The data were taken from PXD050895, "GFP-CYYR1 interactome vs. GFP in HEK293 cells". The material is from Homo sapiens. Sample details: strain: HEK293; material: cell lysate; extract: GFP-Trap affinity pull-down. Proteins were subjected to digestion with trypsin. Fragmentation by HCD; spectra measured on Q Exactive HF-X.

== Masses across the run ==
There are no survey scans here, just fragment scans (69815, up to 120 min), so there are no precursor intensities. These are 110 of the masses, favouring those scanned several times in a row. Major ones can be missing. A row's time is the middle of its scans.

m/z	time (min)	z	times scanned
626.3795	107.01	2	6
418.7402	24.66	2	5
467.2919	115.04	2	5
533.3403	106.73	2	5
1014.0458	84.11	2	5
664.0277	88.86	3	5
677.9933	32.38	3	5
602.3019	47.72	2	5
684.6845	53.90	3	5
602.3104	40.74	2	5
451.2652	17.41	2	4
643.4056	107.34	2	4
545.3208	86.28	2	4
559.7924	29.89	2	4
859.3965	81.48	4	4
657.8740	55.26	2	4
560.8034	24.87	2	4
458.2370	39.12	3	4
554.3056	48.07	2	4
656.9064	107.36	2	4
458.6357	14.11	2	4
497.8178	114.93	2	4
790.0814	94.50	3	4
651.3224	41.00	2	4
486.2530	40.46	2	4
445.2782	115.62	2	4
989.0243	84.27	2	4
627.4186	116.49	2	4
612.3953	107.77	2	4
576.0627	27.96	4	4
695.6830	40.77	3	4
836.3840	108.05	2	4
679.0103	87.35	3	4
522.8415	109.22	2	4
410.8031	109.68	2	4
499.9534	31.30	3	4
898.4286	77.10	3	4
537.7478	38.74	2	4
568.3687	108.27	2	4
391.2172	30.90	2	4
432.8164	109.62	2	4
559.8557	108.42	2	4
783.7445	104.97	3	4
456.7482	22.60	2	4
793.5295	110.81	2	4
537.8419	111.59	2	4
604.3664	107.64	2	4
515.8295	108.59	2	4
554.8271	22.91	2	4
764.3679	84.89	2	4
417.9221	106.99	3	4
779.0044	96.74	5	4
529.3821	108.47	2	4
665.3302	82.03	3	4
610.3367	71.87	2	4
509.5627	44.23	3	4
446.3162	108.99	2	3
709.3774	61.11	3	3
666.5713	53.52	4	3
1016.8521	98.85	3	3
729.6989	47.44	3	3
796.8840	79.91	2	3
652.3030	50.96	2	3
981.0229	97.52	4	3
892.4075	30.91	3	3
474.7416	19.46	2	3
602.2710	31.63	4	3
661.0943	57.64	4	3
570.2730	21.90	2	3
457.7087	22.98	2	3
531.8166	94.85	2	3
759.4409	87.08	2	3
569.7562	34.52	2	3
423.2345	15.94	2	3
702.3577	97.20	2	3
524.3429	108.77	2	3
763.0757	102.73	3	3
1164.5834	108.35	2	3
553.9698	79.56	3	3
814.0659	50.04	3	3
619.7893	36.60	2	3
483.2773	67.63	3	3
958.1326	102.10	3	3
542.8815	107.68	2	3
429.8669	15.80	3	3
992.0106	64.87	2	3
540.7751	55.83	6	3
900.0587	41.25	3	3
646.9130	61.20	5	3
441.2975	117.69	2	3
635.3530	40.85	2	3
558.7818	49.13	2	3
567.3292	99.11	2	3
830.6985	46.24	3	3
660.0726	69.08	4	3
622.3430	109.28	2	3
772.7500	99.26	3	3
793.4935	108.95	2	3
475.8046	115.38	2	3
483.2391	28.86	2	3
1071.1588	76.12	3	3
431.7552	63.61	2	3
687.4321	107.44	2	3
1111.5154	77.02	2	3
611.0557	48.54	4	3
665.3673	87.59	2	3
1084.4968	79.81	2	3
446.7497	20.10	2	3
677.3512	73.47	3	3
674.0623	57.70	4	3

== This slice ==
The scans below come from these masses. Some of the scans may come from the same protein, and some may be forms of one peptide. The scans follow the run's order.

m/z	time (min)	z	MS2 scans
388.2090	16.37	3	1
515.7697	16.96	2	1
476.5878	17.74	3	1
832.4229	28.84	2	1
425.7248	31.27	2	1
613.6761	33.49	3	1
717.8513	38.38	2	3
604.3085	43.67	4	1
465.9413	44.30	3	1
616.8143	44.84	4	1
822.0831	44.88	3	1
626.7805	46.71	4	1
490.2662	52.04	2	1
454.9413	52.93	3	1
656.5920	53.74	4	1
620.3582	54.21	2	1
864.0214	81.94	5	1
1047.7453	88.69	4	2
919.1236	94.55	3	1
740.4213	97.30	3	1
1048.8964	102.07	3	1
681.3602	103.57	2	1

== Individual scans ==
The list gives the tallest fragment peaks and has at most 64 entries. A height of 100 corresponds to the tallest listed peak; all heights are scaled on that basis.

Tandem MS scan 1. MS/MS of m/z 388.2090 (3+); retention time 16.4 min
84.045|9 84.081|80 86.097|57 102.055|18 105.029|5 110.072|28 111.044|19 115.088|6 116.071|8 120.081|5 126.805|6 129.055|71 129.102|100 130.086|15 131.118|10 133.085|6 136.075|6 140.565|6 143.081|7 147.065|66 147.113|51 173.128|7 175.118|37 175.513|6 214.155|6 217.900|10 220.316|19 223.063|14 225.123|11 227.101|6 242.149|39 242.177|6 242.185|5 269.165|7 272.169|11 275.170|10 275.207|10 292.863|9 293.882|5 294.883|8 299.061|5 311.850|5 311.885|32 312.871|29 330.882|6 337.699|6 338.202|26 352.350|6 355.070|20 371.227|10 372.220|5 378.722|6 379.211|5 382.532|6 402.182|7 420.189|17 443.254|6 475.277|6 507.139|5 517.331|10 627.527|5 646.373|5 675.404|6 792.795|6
Rank 1: KCSTPEEIKK (0.99)
From: Destrin (DSTN, P60981)
Assigned peaks:
129.102: y1-H2O
84.081: immonium K-NH3
86.097: immonium L/I
147.113: y1
102.055: immonium E
420.189: b4
130.086: y1-NH3
275.207: y2
517.331: y4
84.045: immonium E-H2O
402.182: b4-H2O
382.532: parent-NH3^3
646.373: y5
372.220: y6^2

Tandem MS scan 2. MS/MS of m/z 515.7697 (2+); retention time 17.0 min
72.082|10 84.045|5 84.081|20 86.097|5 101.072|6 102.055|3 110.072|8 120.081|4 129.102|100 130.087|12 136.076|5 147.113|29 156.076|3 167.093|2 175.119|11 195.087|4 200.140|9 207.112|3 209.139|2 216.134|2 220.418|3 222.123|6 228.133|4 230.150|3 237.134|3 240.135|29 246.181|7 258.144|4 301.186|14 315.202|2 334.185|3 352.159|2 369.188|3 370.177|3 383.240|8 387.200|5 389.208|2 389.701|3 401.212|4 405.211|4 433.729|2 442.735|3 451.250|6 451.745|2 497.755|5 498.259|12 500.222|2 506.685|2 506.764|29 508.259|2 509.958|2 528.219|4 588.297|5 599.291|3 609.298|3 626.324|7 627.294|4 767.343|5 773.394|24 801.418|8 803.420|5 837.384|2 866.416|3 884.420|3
Rank 1: EKFQDHVK (0.99)
From: TNF receptor-associated factor 2 (TRAF2, Q12933)
Assigned peaks:
129.102: y1-H2O
240.135: b2-H2O
506.764: parent-H2O^2
147.113: y1
773.394: y6
84.081: immonium K-NH3
130.087: y1-NH3
72.082: immonium V
383.240: y3
110.072: immonium H
246.181: y2
626.324: y5
101.072: immonium Q
451.250: y7^2
387.200: y6^2
84.045: immonium E-H2O
767.343: b6-H2O
120.081: immonium F
405.211: b3
258.144: b2
528.219: int FQDH
102.055: a1
230.150: a2
866.416: b7-H2O
237.134: int HV
609.298: y5-NH3
884.420: b7
442.735: y7-NH3^2
352.159: int DHV
209.139: int HV-CO

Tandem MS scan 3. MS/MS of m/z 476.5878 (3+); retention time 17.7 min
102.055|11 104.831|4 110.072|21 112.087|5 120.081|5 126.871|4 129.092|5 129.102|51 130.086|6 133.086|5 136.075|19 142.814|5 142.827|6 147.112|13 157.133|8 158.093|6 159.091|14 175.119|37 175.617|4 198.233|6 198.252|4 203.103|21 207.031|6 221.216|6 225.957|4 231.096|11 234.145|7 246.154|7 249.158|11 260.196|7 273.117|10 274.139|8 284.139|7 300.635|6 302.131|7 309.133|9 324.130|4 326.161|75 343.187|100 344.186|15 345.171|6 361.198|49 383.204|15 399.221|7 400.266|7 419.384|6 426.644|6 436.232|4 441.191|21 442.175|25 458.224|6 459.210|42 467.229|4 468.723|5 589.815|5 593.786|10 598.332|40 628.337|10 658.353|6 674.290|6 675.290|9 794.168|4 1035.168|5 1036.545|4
Rank 1: LKAEQEAEEPRK (0.75)
From: SH2 domain-containing protein 4A (SH2D4A, Q9H788), if the peptide is right
Assigned peaks:
129.102: y1-H2O
147.112: y1
102.055: immonium E
593.786: y10^2
400.266: y3
658.353: y5
130.086: y1-NH3
112.087: immonium R-NH3

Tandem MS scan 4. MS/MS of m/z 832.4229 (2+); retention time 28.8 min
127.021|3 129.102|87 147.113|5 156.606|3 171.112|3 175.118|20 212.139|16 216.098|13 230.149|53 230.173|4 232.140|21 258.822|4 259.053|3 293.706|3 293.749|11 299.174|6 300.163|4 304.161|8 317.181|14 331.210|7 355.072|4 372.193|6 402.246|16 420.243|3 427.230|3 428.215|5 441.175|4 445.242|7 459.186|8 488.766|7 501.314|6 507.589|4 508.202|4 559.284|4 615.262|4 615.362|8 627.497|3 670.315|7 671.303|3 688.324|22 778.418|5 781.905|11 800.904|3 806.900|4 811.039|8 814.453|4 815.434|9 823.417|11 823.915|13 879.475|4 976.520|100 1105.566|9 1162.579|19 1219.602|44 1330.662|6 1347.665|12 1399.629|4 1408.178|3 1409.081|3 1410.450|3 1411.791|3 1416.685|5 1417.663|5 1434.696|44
Rank 1: TKSQGGEPTYNVAVGR (0.99)
From: Profilin-2 (PFN2, P35080)
Assigned peaks:
976.520: y9
230.149: b2
1434.696: y14
1219.602: y12
688.324: b7
232.140: y2
175.118: y1
1162.579: y11
402.246: y4
212.139: b2-H2O
317.181: b3
216.098: int SQ
823.915: parent-NH3^2
1347.665: y13
823.417: parent-H2O^2
781.905: y15^2
1105.566: y10
615.362: y6
445.242: b4
488.766: y9^2
331.210: y3
670.315: b7-H2O
1330.662: y13-NH3
501.314: y5
299.174: b3-H2O
1417.663: y14-NH3
1416.685: y14-H2O
428.215: b4-NH3
778.418: y7
879.475: y8
559.284: b6
671.303: b7-NH3
171.112: int VA
427.230: b4-H2O

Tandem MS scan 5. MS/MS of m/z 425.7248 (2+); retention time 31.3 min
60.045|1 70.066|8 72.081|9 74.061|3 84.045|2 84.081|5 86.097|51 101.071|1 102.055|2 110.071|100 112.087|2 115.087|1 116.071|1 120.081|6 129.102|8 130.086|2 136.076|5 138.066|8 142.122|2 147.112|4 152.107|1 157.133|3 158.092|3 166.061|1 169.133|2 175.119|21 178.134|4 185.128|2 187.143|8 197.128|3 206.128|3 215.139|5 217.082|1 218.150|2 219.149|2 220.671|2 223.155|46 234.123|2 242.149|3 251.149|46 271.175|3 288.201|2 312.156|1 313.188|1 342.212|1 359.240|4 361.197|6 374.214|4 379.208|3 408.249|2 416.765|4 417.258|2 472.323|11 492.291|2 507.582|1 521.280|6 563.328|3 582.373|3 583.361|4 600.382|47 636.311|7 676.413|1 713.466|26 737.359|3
Rank 1: LTDFGAAR (0.99)
From: Serine/threonine-protein kinase TBK1 (TBK1, Q9UHD2) (or a close relative)
Assigned peaks:
86.097: immonium L/I
175.119: y1
187.143: a2
636.311: y6
120.081: immonium F
521.280: y5
215.139: b2
374.214: y4
197.128: b2-H2O
158.092: y1-NH3
737.359: y7
74.061: immonium T
112.087: immonium R-NH3
312.156: b3-H2O

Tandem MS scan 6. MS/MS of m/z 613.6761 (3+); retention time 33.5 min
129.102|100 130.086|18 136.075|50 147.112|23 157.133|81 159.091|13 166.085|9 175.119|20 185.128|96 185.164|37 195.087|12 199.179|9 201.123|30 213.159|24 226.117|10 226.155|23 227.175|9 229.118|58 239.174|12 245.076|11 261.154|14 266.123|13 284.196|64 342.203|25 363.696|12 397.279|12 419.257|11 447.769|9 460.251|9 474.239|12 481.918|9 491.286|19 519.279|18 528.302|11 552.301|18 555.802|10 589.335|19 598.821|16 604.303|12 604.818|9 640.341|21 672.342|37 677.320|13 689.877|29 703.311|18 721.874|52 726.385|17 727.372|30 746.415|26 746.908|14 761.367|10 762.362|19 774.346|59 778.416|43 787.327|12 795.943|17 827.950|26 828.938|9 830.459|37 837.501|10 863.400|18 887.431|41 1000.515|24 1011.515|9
Rank 1: ALVIVM[Oxidation]GKEGVHGGTLNK (0.99)
From: a variant or close relative of Profilin-2 (PFN2, P35080)
Assigned peaks:
129.102: y1-H2O
185.128: b2
157.133: a2
284.196: b3
721.874: y14^2
778.416: y15^2
672.342: y13^2
689.877: y14-CH4SO^2
746.415: y15-CH4SO^2
827.950: y16^2
147.112: y1
640.341: y13-CH4SO^2
589.335: y6
552.301: y16^3
130.086: y1-NH3
519.279: y15^3
726.385: y7
598.821: y12^2
261.154: y2
363.696: y7^2
397.279: b4
1011.515: y10

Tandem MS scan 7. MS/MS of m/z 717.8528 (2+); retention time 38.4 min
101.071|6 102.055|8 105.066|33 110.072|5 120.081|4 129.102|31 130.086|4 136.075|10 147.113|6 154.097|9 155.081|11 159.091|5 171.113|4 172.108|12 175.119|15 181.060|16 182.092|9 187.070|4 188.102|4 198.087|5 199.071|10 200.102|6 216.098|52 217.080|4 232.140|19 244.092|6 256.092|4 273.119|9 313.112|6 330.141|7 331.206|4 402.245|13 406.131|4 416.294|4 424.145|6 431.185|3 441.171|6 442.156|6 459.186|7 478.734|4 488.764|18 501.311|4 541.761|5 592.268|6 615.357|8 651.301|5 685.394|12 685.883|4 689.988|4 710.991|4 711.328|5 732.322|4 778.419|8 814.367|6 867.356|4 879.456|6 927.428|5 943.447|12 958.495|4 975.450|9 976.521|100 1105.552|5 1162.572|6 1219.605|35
Relative to scan 4, the neutral mass is about 229.14 Da lighter. The peaks in common include scan 4's y3, y4, y5, y6, y7, y9, y9^2 and y12. Shifted by that mass: scan 4's b4 to 216.098 (b2 here), b6 to 330.141 (b4 here), b7 to 459.186 (b5 here).
Rank 1: SQGGEPTYNVAVGR (0.99)
From: Profilin-2 (PFN2, P35080)
Assigned peaks:
976.521: y9
216.098: b2
1219.605: y12
232.140: y2
488.764: y9^2
175.119: y1
402.245: y4
199.071: b2-NH3
136.075: immonium Y
273.119: b3
778.419: y7
615.357: y6
102.055: immonium E
330.141: b4
459.186: b5
442.156: b5-NH3
244.092: int GGE
313.112: b4-NH3
101.071: immonium Q
441.171: b5-H2O
198.087: b2-H2O
501.311: y5
187.070: int GE
188.102: a2
331.206: y3
256.092: b3-NH3
171.113: int VA
431.185: a5

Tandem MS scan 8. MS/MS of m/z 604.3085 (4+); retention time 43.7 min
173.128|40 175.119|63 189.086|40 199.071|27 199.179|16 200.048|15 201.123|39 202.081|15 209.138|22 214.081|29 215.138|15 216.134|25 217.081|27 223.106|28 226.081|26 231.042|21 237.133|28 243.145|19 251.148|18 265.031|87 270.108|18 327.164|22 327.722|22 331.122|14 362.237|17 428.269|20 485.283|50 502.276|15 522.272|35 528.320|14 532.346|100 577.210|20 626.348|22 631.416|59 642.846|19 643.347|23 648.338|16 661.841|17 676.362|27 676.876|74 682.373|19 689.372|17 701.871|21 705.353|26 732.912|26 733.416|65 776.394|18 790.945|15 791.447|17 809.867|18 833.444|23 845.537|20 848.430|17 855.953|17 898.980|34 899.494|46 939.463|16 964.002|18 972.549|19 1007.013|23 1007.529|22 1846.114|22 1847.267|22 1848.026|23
Rank 1: ASENSESEYSRSEITLVGISKK (0.90)
From: Putative RNA polymerase II subunit B1 CTD phosphatase RPAP2 (RPAP2, Q8IXW5)
Assigned peaks:
532.346: y5
631.416: y6
898.980: y16^2
1007.013: y18^2
845.537: y8
270.108: b3-H2O
362.237: y3
791.447: y14^2 isotope
790.945: y14^2

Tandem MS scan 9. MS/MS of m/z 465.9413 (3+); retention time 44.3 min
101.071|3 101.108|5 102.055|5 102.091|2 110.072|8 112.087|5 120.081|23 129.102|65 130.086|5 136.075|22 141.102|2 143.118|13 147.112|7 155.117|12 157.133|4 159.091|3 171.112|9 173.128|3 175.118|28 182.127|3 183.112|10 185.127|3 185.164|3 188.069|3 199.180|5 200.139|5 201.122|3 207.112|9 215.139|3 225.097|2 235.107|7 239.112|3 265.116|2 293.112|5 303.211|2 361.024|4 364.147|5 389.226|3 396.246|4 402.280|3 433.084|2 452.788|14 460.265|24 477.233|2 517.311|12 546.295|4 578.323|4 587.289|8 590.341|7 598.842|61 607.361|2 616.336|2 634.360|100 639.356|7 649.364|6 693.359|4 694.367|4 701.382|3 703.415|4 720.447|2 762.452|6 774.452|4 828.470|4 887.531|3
Rank 1: KAYELALYLRR (0.99)
From: a variant or close relative of Profilin-2 (PFN2, P35080)
Assigned peaks:
634.360: y10^2
598.842: y9^2
175.118: y1
460.265: parent-NH3^3
136.075: immonium Y
452.788: y7^2
517.311: y8^2
183.112: b2-NH3
207.112: int AY-CO
235.107: int AY
590.341: y4-NH3
293.112: int YE
200.139: b2
101.108: a1
364.147: int AYE
102.055: immonium E
112.087: immonium R-NH3
396.246: y6^2
157.133: int LA-CO
774.452: y6-NH3
185.127: int LA
182.127: b2-H2O
607.361: y4
477.233: int AYEL
265.116: int YE-CO
720.447: y5

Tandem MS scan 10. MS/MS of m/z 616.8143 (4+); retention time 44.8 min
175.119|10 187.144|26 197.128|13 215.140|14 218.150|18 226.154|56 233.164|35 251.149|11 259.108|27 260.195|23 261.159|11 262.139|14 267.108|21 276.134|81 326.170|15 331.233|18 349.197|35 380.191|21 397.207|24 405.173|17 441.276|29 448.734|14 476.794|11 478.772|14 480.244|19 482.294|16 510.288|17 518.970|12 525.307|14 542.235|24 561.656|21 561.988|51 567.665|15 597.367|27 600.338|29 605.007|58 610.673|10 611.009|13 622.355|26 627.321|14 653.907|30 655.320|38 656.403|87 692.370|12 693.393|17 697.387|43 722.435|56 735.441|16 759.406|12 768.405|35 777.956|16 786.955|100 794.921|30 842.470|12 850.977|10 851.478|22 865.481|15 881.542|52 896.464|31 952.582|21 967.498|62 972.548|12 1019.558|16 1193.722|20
Rank 1: FIESAHTELAKDDAAPAPPVADAK (0.60)
From: A-kinase anchor protein 1, mitochondrial (AKAP1, Q92667), if the peptide is right
Assigned peaks:
697.387: y7
233.164: a2
349.197: y7^2
600.338: y6
218.150: y2
865.481: y9
261.159: b2
Further peaks fit a co-eluting peptide: FQEHIIQAPKPVEAIK, charge 3, m/z 616.68; its peaks: y2 260.195, b2 276.134, y3 331.233, b4 542.235, b5 655.320, b6 768.405, y8 881.542, b7 896.464, y9 952.582, b8 967.498, y11 1193.722

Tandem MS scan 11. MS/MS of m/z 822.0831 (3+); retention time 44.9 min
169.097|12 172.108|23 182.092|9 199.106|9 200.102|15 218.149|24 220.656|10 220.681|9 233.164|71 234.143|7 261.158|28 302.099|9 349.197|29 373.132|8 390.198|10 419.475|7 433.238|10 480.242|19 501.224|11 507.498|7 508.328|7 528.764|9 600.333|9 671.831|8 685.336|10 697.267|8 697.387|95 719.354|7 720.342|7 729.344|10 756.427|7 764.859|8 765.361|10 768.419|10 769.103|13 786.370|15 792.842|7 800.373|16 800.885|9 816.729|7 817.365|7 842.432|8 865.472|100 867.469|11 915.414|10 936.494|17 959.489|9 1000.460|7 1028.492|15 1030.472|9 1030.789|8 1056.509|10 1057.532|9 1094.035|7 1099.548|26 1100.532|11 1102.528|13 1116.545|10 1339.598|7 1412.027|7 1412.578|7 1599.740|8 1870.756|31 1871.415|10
Rank 1: FIESAHTELAKDDAAPAPPVADAK (0.99)
From: A-kinase anchor protein 1, mitochondrial (AKAP1, Q92667)
Assigned peaks:
865.472: y9
697.387: y7
233.164: a2
349.197: y7^2
261.158: b2
1099.548: b10
218.149: y2
480.242: int PPVAD
936.494: y10
800.373: b15^2
786.370: b7
1028.492: b9
1102.528: y22^2
169.097: int AP
729.344: b13^2
765.361: b14^2 isotope
433.238: y9^2
915.414: b8
390.198: b3
685.336: b6
768.419: y8
1057.532: b21-H2O^2
302.099: int DDA
600.333: y6
1599.740: b15
764.859: b14^2
671.831: b12^2
373.132: int DDAA
720.342: b13-H2O^2
1094.035: y22-NH3^2

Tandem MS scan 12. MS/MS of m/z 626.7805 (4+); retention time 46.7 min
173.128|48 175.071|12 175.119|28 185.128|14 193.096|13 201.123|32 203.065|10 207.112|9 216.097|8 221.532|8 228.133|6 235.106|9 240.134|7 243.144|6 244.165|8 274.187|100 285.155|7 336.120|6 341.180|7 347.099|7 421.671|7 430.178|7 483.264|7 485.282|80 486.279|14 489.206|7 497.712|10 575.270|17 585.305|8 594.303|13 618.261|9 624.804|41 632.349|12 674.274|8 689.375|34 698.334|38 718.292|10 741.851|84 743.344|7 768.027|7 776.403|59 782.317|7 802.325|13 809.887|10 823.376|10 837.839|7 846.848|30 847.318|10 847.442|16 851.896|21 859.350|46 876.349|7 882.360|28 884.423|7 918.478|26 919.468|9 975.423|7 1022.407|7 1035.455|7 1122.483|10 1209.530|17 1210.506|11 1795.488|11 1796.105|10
Rank 1: DSEREGQGYSFVSRGEMEADVR (0.90)
From: MAGUK p55 subfamily member 2 (MPP2, Q14168)
Assigned peaks:
274.187: y2
741.851: y13^2
859.350: b8
624.804: y11^2
698.334: y12^2
175.119: y1
851.896: y15^2
575.270: y10^2
802.325: b7
175.071: a2
823.376: y14^2
203.065: b2
674.274: b6
430.178: b8^2
1022.407: b9
768.027: y20^3
421.671: b8-NH3^2

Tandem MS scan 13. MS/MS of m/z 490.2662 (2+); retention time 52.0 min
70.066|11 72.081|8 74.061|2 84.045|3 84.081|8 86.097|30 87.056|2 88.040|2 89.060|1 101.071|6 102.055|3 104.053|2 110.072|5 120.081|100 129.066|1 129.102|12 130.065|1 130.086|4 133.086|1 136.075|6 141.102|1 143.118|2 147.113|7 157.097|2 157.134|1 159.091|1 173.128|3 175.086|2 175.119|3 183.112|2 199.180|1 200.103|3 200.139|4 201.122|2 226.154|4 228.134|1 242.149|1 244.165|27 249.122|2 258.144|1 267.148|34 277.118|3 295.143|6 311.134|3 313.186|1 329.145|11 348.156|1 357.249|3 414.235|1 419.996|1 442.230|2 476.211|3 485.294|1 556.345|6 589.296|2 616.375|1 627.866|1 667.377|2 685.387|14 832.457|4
Rank 1: FFEAQIPK (0.99)
From: Putative RNA polymerase II subunit B1 CTD phosphatase RPAP2 (RPAP2, Q8IXW5)
Assigned peaks:
120.081: immonium F
267.148: a2
86.097: immonium L/I
244.165: y2
685.387: y6
129.102: y1-H2O
70.066: immonium P
329.145: int EAQ
84.081: immonium K-NH3
147.113: y1
295.143: b2
556.345: y5
101.071: immonium Q
832.457: y7
130.086: y1-NH3
226.154: y2-H2O
311.134: int EAQ-H2O
200.103: int AQ
84.045: immonium E-H2O
357.249: y3
476.211: int FEAQ
277.118: int FE
102.055: immonium E
442.230: int EAQI
249.122: int FE-CO
667.377: y6-H2O
242.149: int QI
313.186: int AQI
348.156: int FEA

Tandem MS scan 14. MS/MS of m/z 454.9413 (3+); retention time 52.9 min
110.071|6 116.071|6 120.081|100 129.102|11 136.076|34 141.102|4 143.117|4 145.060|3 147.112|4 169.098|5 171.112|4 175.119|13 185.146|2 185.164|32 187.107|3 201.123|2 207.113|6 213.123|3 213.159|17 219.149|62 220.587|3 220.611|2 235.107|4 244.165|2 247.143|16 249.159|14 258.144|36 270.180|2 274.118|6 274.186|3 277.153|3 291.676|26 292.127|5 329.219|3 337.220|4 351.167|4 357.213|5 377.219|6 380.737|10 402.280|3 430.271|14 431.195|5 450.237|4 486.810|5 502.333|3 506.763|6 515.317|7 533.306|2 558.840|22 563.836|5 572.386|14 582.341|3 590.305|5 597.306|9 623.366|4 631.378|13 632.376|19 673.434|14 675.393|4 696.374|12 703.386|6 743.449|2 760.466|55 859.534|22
Rank 1: VFSGLVSTGLKVR (0.99)
From: Elongation factor 2 (EEF2, P13639)
Assigned peaks:
120.081: immonium F
219.149: a2
760.466: y7
258.144: int SGL
185.164: int LV-CO
859.534: y8
558.840: y11^2
632.376: y12^2
213.159: int LV
247.143: b2
673.434: y6
572.386: y5
430.271: y8^2
175.119: y1
380.737: y7^2
515.317: y10^2
274.118: int FSG-H2O
207.113: int FS-CO
357.213: int SGLV
169.098: int VS-H2O
292.127: int FSG
486.810: y9^2
143.117: int GL-CO
171.112: int GL
623.366: y12-H2O^2
235.107: int FS
337.220: y6^2
274.186: y2
187.107: int VS
402.280: y3
145.060: int SG
270.180: int GLV

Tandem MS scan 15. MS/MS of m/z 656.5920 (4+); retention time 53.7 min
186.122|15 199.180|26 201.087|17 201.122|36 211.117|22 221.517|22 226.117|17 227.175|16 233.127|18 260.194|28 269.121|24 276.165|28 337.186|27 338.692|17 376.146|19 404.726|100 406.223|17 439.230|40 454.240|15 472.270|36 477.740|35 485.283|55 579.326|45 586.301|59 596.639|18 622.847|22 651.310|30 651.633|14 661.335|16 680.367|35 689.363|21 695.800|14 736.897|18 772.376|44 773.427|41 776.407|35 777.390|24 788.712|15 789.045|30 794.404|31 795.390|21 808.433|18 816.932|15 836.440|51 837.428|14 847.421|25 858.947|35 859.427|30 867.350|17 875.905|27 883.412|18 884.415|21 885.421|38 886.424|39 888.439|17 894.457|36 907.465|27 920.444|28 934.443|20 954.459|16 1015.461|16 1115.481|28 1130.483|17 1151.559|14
Rank 1: ARPFPD[Dehydrated]GLAEDIDKGEVSARQELK (0.35)
From: Elongation factor 2 (EEF2, P13639), if the peptide is right
Assigned peaks:
836.440: b8
472.270: b4
894.457: y16^2
680.367: y12^2
858.947: y15^2
789.045: b22^3 isotope
260.194: y2
907.465: b9
847.421: b16^2
622.847: y11^2
211.117: b2-NH3
596.639: y16^3
736.897: y13^2
888.439: b17-NH3^2
454.240: b9^2
788.712: b22^3
1151.559: b11

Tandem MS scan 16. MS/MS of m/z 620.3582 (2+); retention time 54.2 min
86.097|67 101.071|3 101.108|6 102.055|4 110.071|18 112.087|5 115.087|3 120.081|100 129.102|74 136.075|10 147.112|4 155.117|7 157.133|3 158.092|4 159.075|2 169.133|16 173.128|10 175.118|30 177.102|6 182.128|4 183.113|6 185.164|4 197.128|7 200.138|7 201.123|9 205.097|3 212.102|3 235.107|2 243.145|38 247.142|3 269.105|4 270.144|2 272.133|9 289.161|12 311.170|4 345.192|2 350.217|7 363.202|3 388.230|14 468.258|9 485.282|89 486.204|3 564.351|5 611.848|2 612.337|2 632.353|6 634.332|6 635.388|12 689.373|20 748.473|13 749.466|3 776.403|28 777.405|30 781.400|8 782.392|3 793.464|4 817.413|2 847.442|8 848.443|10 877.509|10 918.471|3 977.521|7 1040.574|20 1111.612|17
Relative to scan 9, this peptide measures about 156.10 Da lighter. Recurring here: that scan's b2 and y1. Moved by the same mass: that scan's y5 to 564.351 (y4 here).
Rank 1: KAYELALYLR (0.99)
From: a variant or close relative of Profilin-2 (PFN2, P35080)
Assigned peaks:
86.097: immonium L/I
175.118: y1
1040.574: y8
1111.612: y9
748.473: y6
635.388: y5
136.075: immonium Y
877.509: y7
200.138: b2
101.108: a1
183.113: b2-NH3
564.351: y4
112.087: immonium R-NH3
158.092: y1-NH3
182.128: b2-H2O
102.055: immonium E
363.202: b3
611.848: parent-NH3^2
345.192: b3-H2O
Further peaks fit a co-eluting peptide: VLHMVGDKPVFSFQPR, charge 3, m/z 619.67; its peaks: b3 350.217, y5 634.332, y6 781.400, b9 977.521

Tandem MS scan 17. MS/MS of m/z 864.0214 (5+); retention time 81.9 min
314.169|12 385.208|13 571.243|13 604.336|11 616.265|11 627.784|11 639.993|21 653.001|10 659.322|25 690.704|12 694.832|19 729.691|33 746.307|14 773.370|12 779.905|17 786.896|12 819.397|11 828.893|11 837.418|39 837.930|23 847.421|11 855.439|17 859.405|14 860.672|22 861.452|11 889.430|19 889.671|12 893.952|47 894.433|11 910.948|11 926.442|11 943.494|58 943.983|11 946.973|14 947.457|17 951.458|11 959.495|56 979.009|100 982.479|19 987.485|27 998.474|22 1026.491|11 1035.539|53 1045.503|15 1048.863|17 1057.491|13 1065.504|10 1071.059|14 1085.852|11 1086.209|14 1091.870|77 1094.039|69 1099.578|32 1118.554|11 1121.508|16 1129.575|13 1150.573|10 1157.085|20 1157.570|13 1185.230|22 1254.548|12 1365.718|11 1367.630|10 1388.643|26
Rank 1: SNTGGQAFPQCVFDHWQILPGDPFDNSSRPSQVVAETRK (0.60)
From: Elongation factor 2 (EEF2, P13639), if the peptide is right
Assigned peaks:
1094.039: y20^2
959.495: y17^2
837.418: y15^2
729.691: y20^3
1185.230: y31^3
639.993: y17^3
779.905: y14^2
1045.503: y19^2
746.307: b8-NH3
604.336: y5
910.948: y16^2
616.265: b7
1065.504: b19^2
1150.573: y21^2

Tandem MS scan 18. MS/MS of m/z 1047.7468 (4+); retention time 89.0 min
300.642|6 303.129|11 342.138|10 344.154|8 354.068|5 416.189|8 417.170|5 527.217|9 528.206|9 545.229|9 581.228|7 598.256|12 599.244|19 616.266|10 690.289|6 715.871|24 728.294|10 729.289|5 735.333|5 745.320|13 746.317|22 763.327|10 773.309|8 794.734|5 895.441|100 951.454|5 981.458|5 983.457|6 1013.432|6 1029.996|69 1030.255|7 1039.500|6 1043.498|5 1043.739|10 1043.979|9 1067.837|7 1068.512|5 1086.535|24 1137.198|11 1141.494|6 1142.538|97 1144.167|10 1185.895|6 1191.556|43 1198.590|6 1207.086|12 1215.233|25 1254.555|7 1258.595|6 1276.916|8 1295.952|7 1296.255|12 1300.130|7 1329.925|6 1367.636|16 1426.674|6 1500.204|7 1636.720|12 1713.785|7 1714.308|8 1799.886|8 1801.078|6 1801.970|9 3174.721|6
Rank 1: SNTGGQAFPQCVFDHWQILPGDPFDNSSRPSQVVAETR (0.90)
From: Elongation factor 2 (EEF2, P13639)
Assigned peaks:
895.441: y16^2
1142.538: b21^2
1029.996: y19^2
1191.556: y31^3
1215.233: y32^3
715.871: y13^2
1086.535: y20^2
746.317: b8-NH3
599.244: b7-NH3
1367.636: y37^3
745.320: b8-H2O
598.256: b7-H2O
1207.086: y22^2
303.129: b3
342.138: b4-H2O
763.327: b8
616.266: b7
527.217: b6-H2O
545.229: b6
528.206: b6-NH3
344.154: int TGGQ
1295.952: y35^3
1300.130: y23^2
690.289: int PQCVFD
1198.590: y22-NH3^2
1043.498: parent-NH3^4
981.458: y18^2
417.170: b5

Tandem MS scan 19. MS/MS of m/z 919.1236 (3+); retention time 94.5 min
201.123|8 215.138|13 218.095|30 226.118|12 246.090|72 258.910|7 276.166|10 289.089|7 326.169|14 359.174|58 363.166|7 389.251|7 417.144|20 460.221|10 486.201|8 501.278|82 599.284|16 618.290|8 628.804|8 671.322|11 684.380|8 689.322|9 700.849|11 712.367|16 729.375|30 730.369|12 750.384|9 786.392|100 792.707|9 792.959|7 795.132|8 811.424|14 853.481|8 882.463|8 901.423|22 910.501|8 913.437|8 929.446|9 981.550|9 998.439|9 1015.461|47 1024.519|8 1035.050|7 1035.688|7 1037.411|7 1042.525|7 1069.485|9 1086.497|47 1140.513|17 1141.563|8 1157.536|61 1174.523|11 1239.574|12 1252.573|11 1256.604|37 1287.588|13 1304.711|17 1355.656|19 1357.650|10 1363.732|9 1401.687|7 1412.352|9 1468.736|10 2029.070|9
Rank 1: NMITGTAPLDGCILVVAANDGPMPQTR (0.99)
From: Elongation factor Tu, mitochondrial (TUFM, P49411)
Assigned peaks:
501.278: y4
246.090: b2
1157.536: y11
359.174: b3
1015.461: y9
1086.497: y10
1256.604: y12
729.375: y6
218.095: a2
901.423: y8
1355.656: y13
1140.513: y11-NH3
599.284: int PLDGCI
326.169: int PLD
215.138: int IT
226.118: int PQ
1239.574: y12-NH3
671.322: b7-H2O
1174.523: b12
276.166: y2
460.221: b4
689.322: b7
998.439: y9-NH3
913.437: parent-NH3^3
618.290: b6
486.201: int PLDGC
628.804: y12^2

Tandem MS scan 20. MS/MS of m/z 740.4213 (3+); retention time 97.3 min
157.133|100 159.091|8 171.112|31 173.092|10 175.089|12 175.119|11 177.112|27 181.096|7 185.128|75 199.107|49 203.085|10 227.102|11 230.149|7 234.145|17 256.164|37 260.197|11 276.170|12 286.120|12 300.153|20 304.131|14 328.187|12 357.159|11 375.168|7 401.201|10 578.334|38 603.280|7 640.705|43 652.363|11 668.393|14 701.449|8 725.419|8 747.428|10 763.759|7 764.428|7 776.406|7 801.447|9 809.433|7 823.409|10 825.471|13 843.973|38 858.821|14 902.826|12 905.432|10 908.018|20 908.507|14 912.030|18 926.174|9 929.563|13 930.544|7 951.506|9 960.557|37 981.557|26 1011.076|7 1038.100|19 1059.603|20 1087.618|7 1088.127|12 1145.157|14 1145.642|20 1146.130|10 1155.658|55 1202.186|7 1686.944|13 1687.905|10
Rank 1: TPTPPEVTKIPEDILQLLSK (0.99)
From: Spindle and kinetochore-associated protein 3 (SKA3, Q8IX90)
Assigned peaks:
1155.658: y10
199.107: b2
640.705: y17^3
578.334: y10^2
960.557: y17^2
171.112: a2
300.153: b3
1059.603: y19^2
912.030: y16^2
234.145: y2
668.393: int PEVTKI
929.563: y8
652.363: int PPEVTK
823.409: b8
951.506: b9
701.449: y6
181.096: b2-H2O
1011.076: y18^2

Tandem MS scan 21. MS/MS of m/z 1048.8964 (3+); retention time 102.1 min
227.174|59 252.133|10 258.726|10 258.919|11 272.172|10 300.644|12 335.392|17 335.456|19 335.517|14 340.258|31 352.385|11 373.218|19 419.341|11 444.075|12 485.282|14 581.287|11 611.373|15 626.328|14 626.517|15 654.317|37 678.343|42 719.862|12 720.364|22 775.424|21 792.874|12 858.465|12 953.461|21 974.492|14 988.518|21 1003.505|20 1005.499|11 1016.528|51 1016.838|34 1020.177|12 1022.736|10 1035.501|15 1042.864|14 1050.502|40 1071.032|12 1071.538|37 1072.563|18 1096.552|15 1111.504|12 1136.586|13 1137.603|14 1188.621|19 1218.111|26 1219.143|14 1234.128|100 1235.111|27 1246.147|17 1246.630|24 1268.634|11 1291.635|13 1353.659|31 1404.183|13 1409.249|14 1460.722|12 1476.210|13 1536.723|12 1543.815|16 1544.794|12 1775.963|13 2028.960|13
Rank 1: LLLVGDVYGEEVADKGGMLLDSTALLVTPR (0.90)
From: Synaptojanin-2 (SYNJ2, O15056)
Assigned peaks:
227.174: b2
340.258: b3
1218.111: y23^2
1188.621: b11
373.218: y3
611.373: b6
1136.586: y22^2
272.172: y2

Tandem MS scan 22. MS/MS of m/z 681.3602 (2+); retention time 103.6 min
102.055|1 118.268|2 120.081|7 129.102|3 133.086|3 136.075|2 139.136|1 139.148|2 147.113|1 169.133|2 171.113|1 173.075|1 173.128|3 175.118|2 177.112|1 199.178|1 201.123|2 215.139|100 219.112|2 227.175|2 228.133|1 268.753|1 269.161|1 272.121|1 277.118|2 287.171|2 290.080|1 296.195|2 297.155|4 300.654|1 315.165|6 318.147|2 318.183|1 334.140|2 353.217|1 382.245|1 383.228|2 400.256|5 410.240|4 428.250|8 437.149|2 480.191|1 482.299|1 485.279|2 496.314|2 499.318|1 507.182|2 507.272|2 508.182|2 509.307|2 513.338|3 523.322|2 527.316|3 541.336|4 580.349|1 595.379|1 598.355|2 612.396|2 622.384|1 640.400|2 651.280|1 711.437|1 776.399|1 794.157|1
Rank 1: LGGSLIVAFEGCPV (0.99)
From: Destrin (DSTN, P60981)
Assigned peaks:
215.139: y2
428.250: b5
120.081: immonium F
315.165: b4
400.256: a5
410.240: b5-H2O
297.155: b4-H2O
541.336: b6
513.338: a6
173.128: int SL-CO
277.118: int FE
318.147: y3
201.123: int SL
640.400: b7
523.322: b6-H2O
227.175: int LI
219.112: int AF
437.149: int FEGC
334.140: int FEG
287.171: a4
228.133: b3
171.113: b2
622.384: b7-H2O
318.183: int VAF
711.437: b8
290.080: int EGC
651.280: y6
102.055: immonium E

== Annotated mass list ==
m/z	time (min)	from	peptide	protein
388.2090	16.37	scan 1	KCSTPEEIKK	DSTN
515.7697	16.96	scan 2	EKFQDHVK	TRAF2
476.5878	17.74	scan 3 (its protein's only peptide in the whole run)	LKAEQEAEEPRK (uncertain)	SH2D4A, if the peptide is right (rests on one peptide)
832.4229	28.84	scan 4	TKSQGGEPTYNVAVGR	PFN2
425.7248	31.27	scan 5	LTDFGAAR	TBK1 (or a close relative)
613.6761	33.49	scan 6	ALVIVM[Oxidation]GKEGVHGGTLNK	a variant or close relative of PFN2
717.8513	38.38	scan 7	SQGGEPTYNVAVGR	PFN2
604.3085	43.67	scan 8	ASENSESEYSRSEITLVGISKK	RPAP2
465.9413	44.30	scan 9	KAYELALYLRR	a variant or close relative of PFN2
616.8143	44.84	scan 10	FIESAHTELAKDDAAPAPPVADAK (uncertain)	AKAP1, if the peptide is right
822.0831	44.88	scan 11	FIESAHTELAKDDAAPAPPVADAK	AKAP1
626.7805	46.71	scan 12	DSEREGQGYSFVSRGEMEADVR	MPP2
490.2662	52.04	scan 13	FFEAQIPK	RPAP2
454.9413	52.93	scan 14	VFSGLVSTGLKVR	EEF2
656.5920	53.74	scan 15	ARPFPD[Dehydrated]GLAEDIDKGEVSARQELK (only a guess)	EEF2, if the peptide is right
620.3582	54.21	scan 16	KAYELALYLR	a variant or close relative of PFN2
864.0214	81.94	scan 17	SNTGGQAFPQCVFDHWQILPGDPFDNSSRPSQVVAETRK (uncertain)	EEF2, if the peptide is right
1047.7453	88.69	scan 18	SNTGGQAFPQCVFDHWQILPGDPFDNSSRPSQVVAETR	EEF2
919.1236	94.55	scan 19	NMITGTAPLDGCILVVAANDGPMPQTR	TUFM
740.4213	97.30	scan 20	TPTPPEVTKIPEDILQLLSK	SKA3
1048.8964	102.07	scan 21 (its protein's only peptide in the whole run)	LLLVGDVYGEEVADKGGMLLDSTALLVTPR	SYNJ2 (rests on one peptide)
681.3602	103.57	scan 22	LGGSLIVAFEGCPV	DSTN

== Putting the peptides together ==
- Scans 1 and 22: 2 peptides of Destrin (DSTN, P60981). These scans cover residues 22-31 and 152-165 of its 165 residues.
- Scans 4, 6, 7, 9 and 16: 5 peptides of Profilin-2 (PFN2, P35080) or of its close relatives.
- Scans 8 and 13: 2 peptides of Putative RNA polymerase II subunit B1 CTD phosphatase RPAP2 (RPAP2, Q8IXW5). These scans cover residues 146-153 and 311-332 of its 612 residues.
- Scans 14 and 18: 2 peptides of Elongation factor 2 (EEF2, P13639). These scans cover residues 416-428 and 802-839 of its 858 residues. Scans 15 and 17 may belong here too.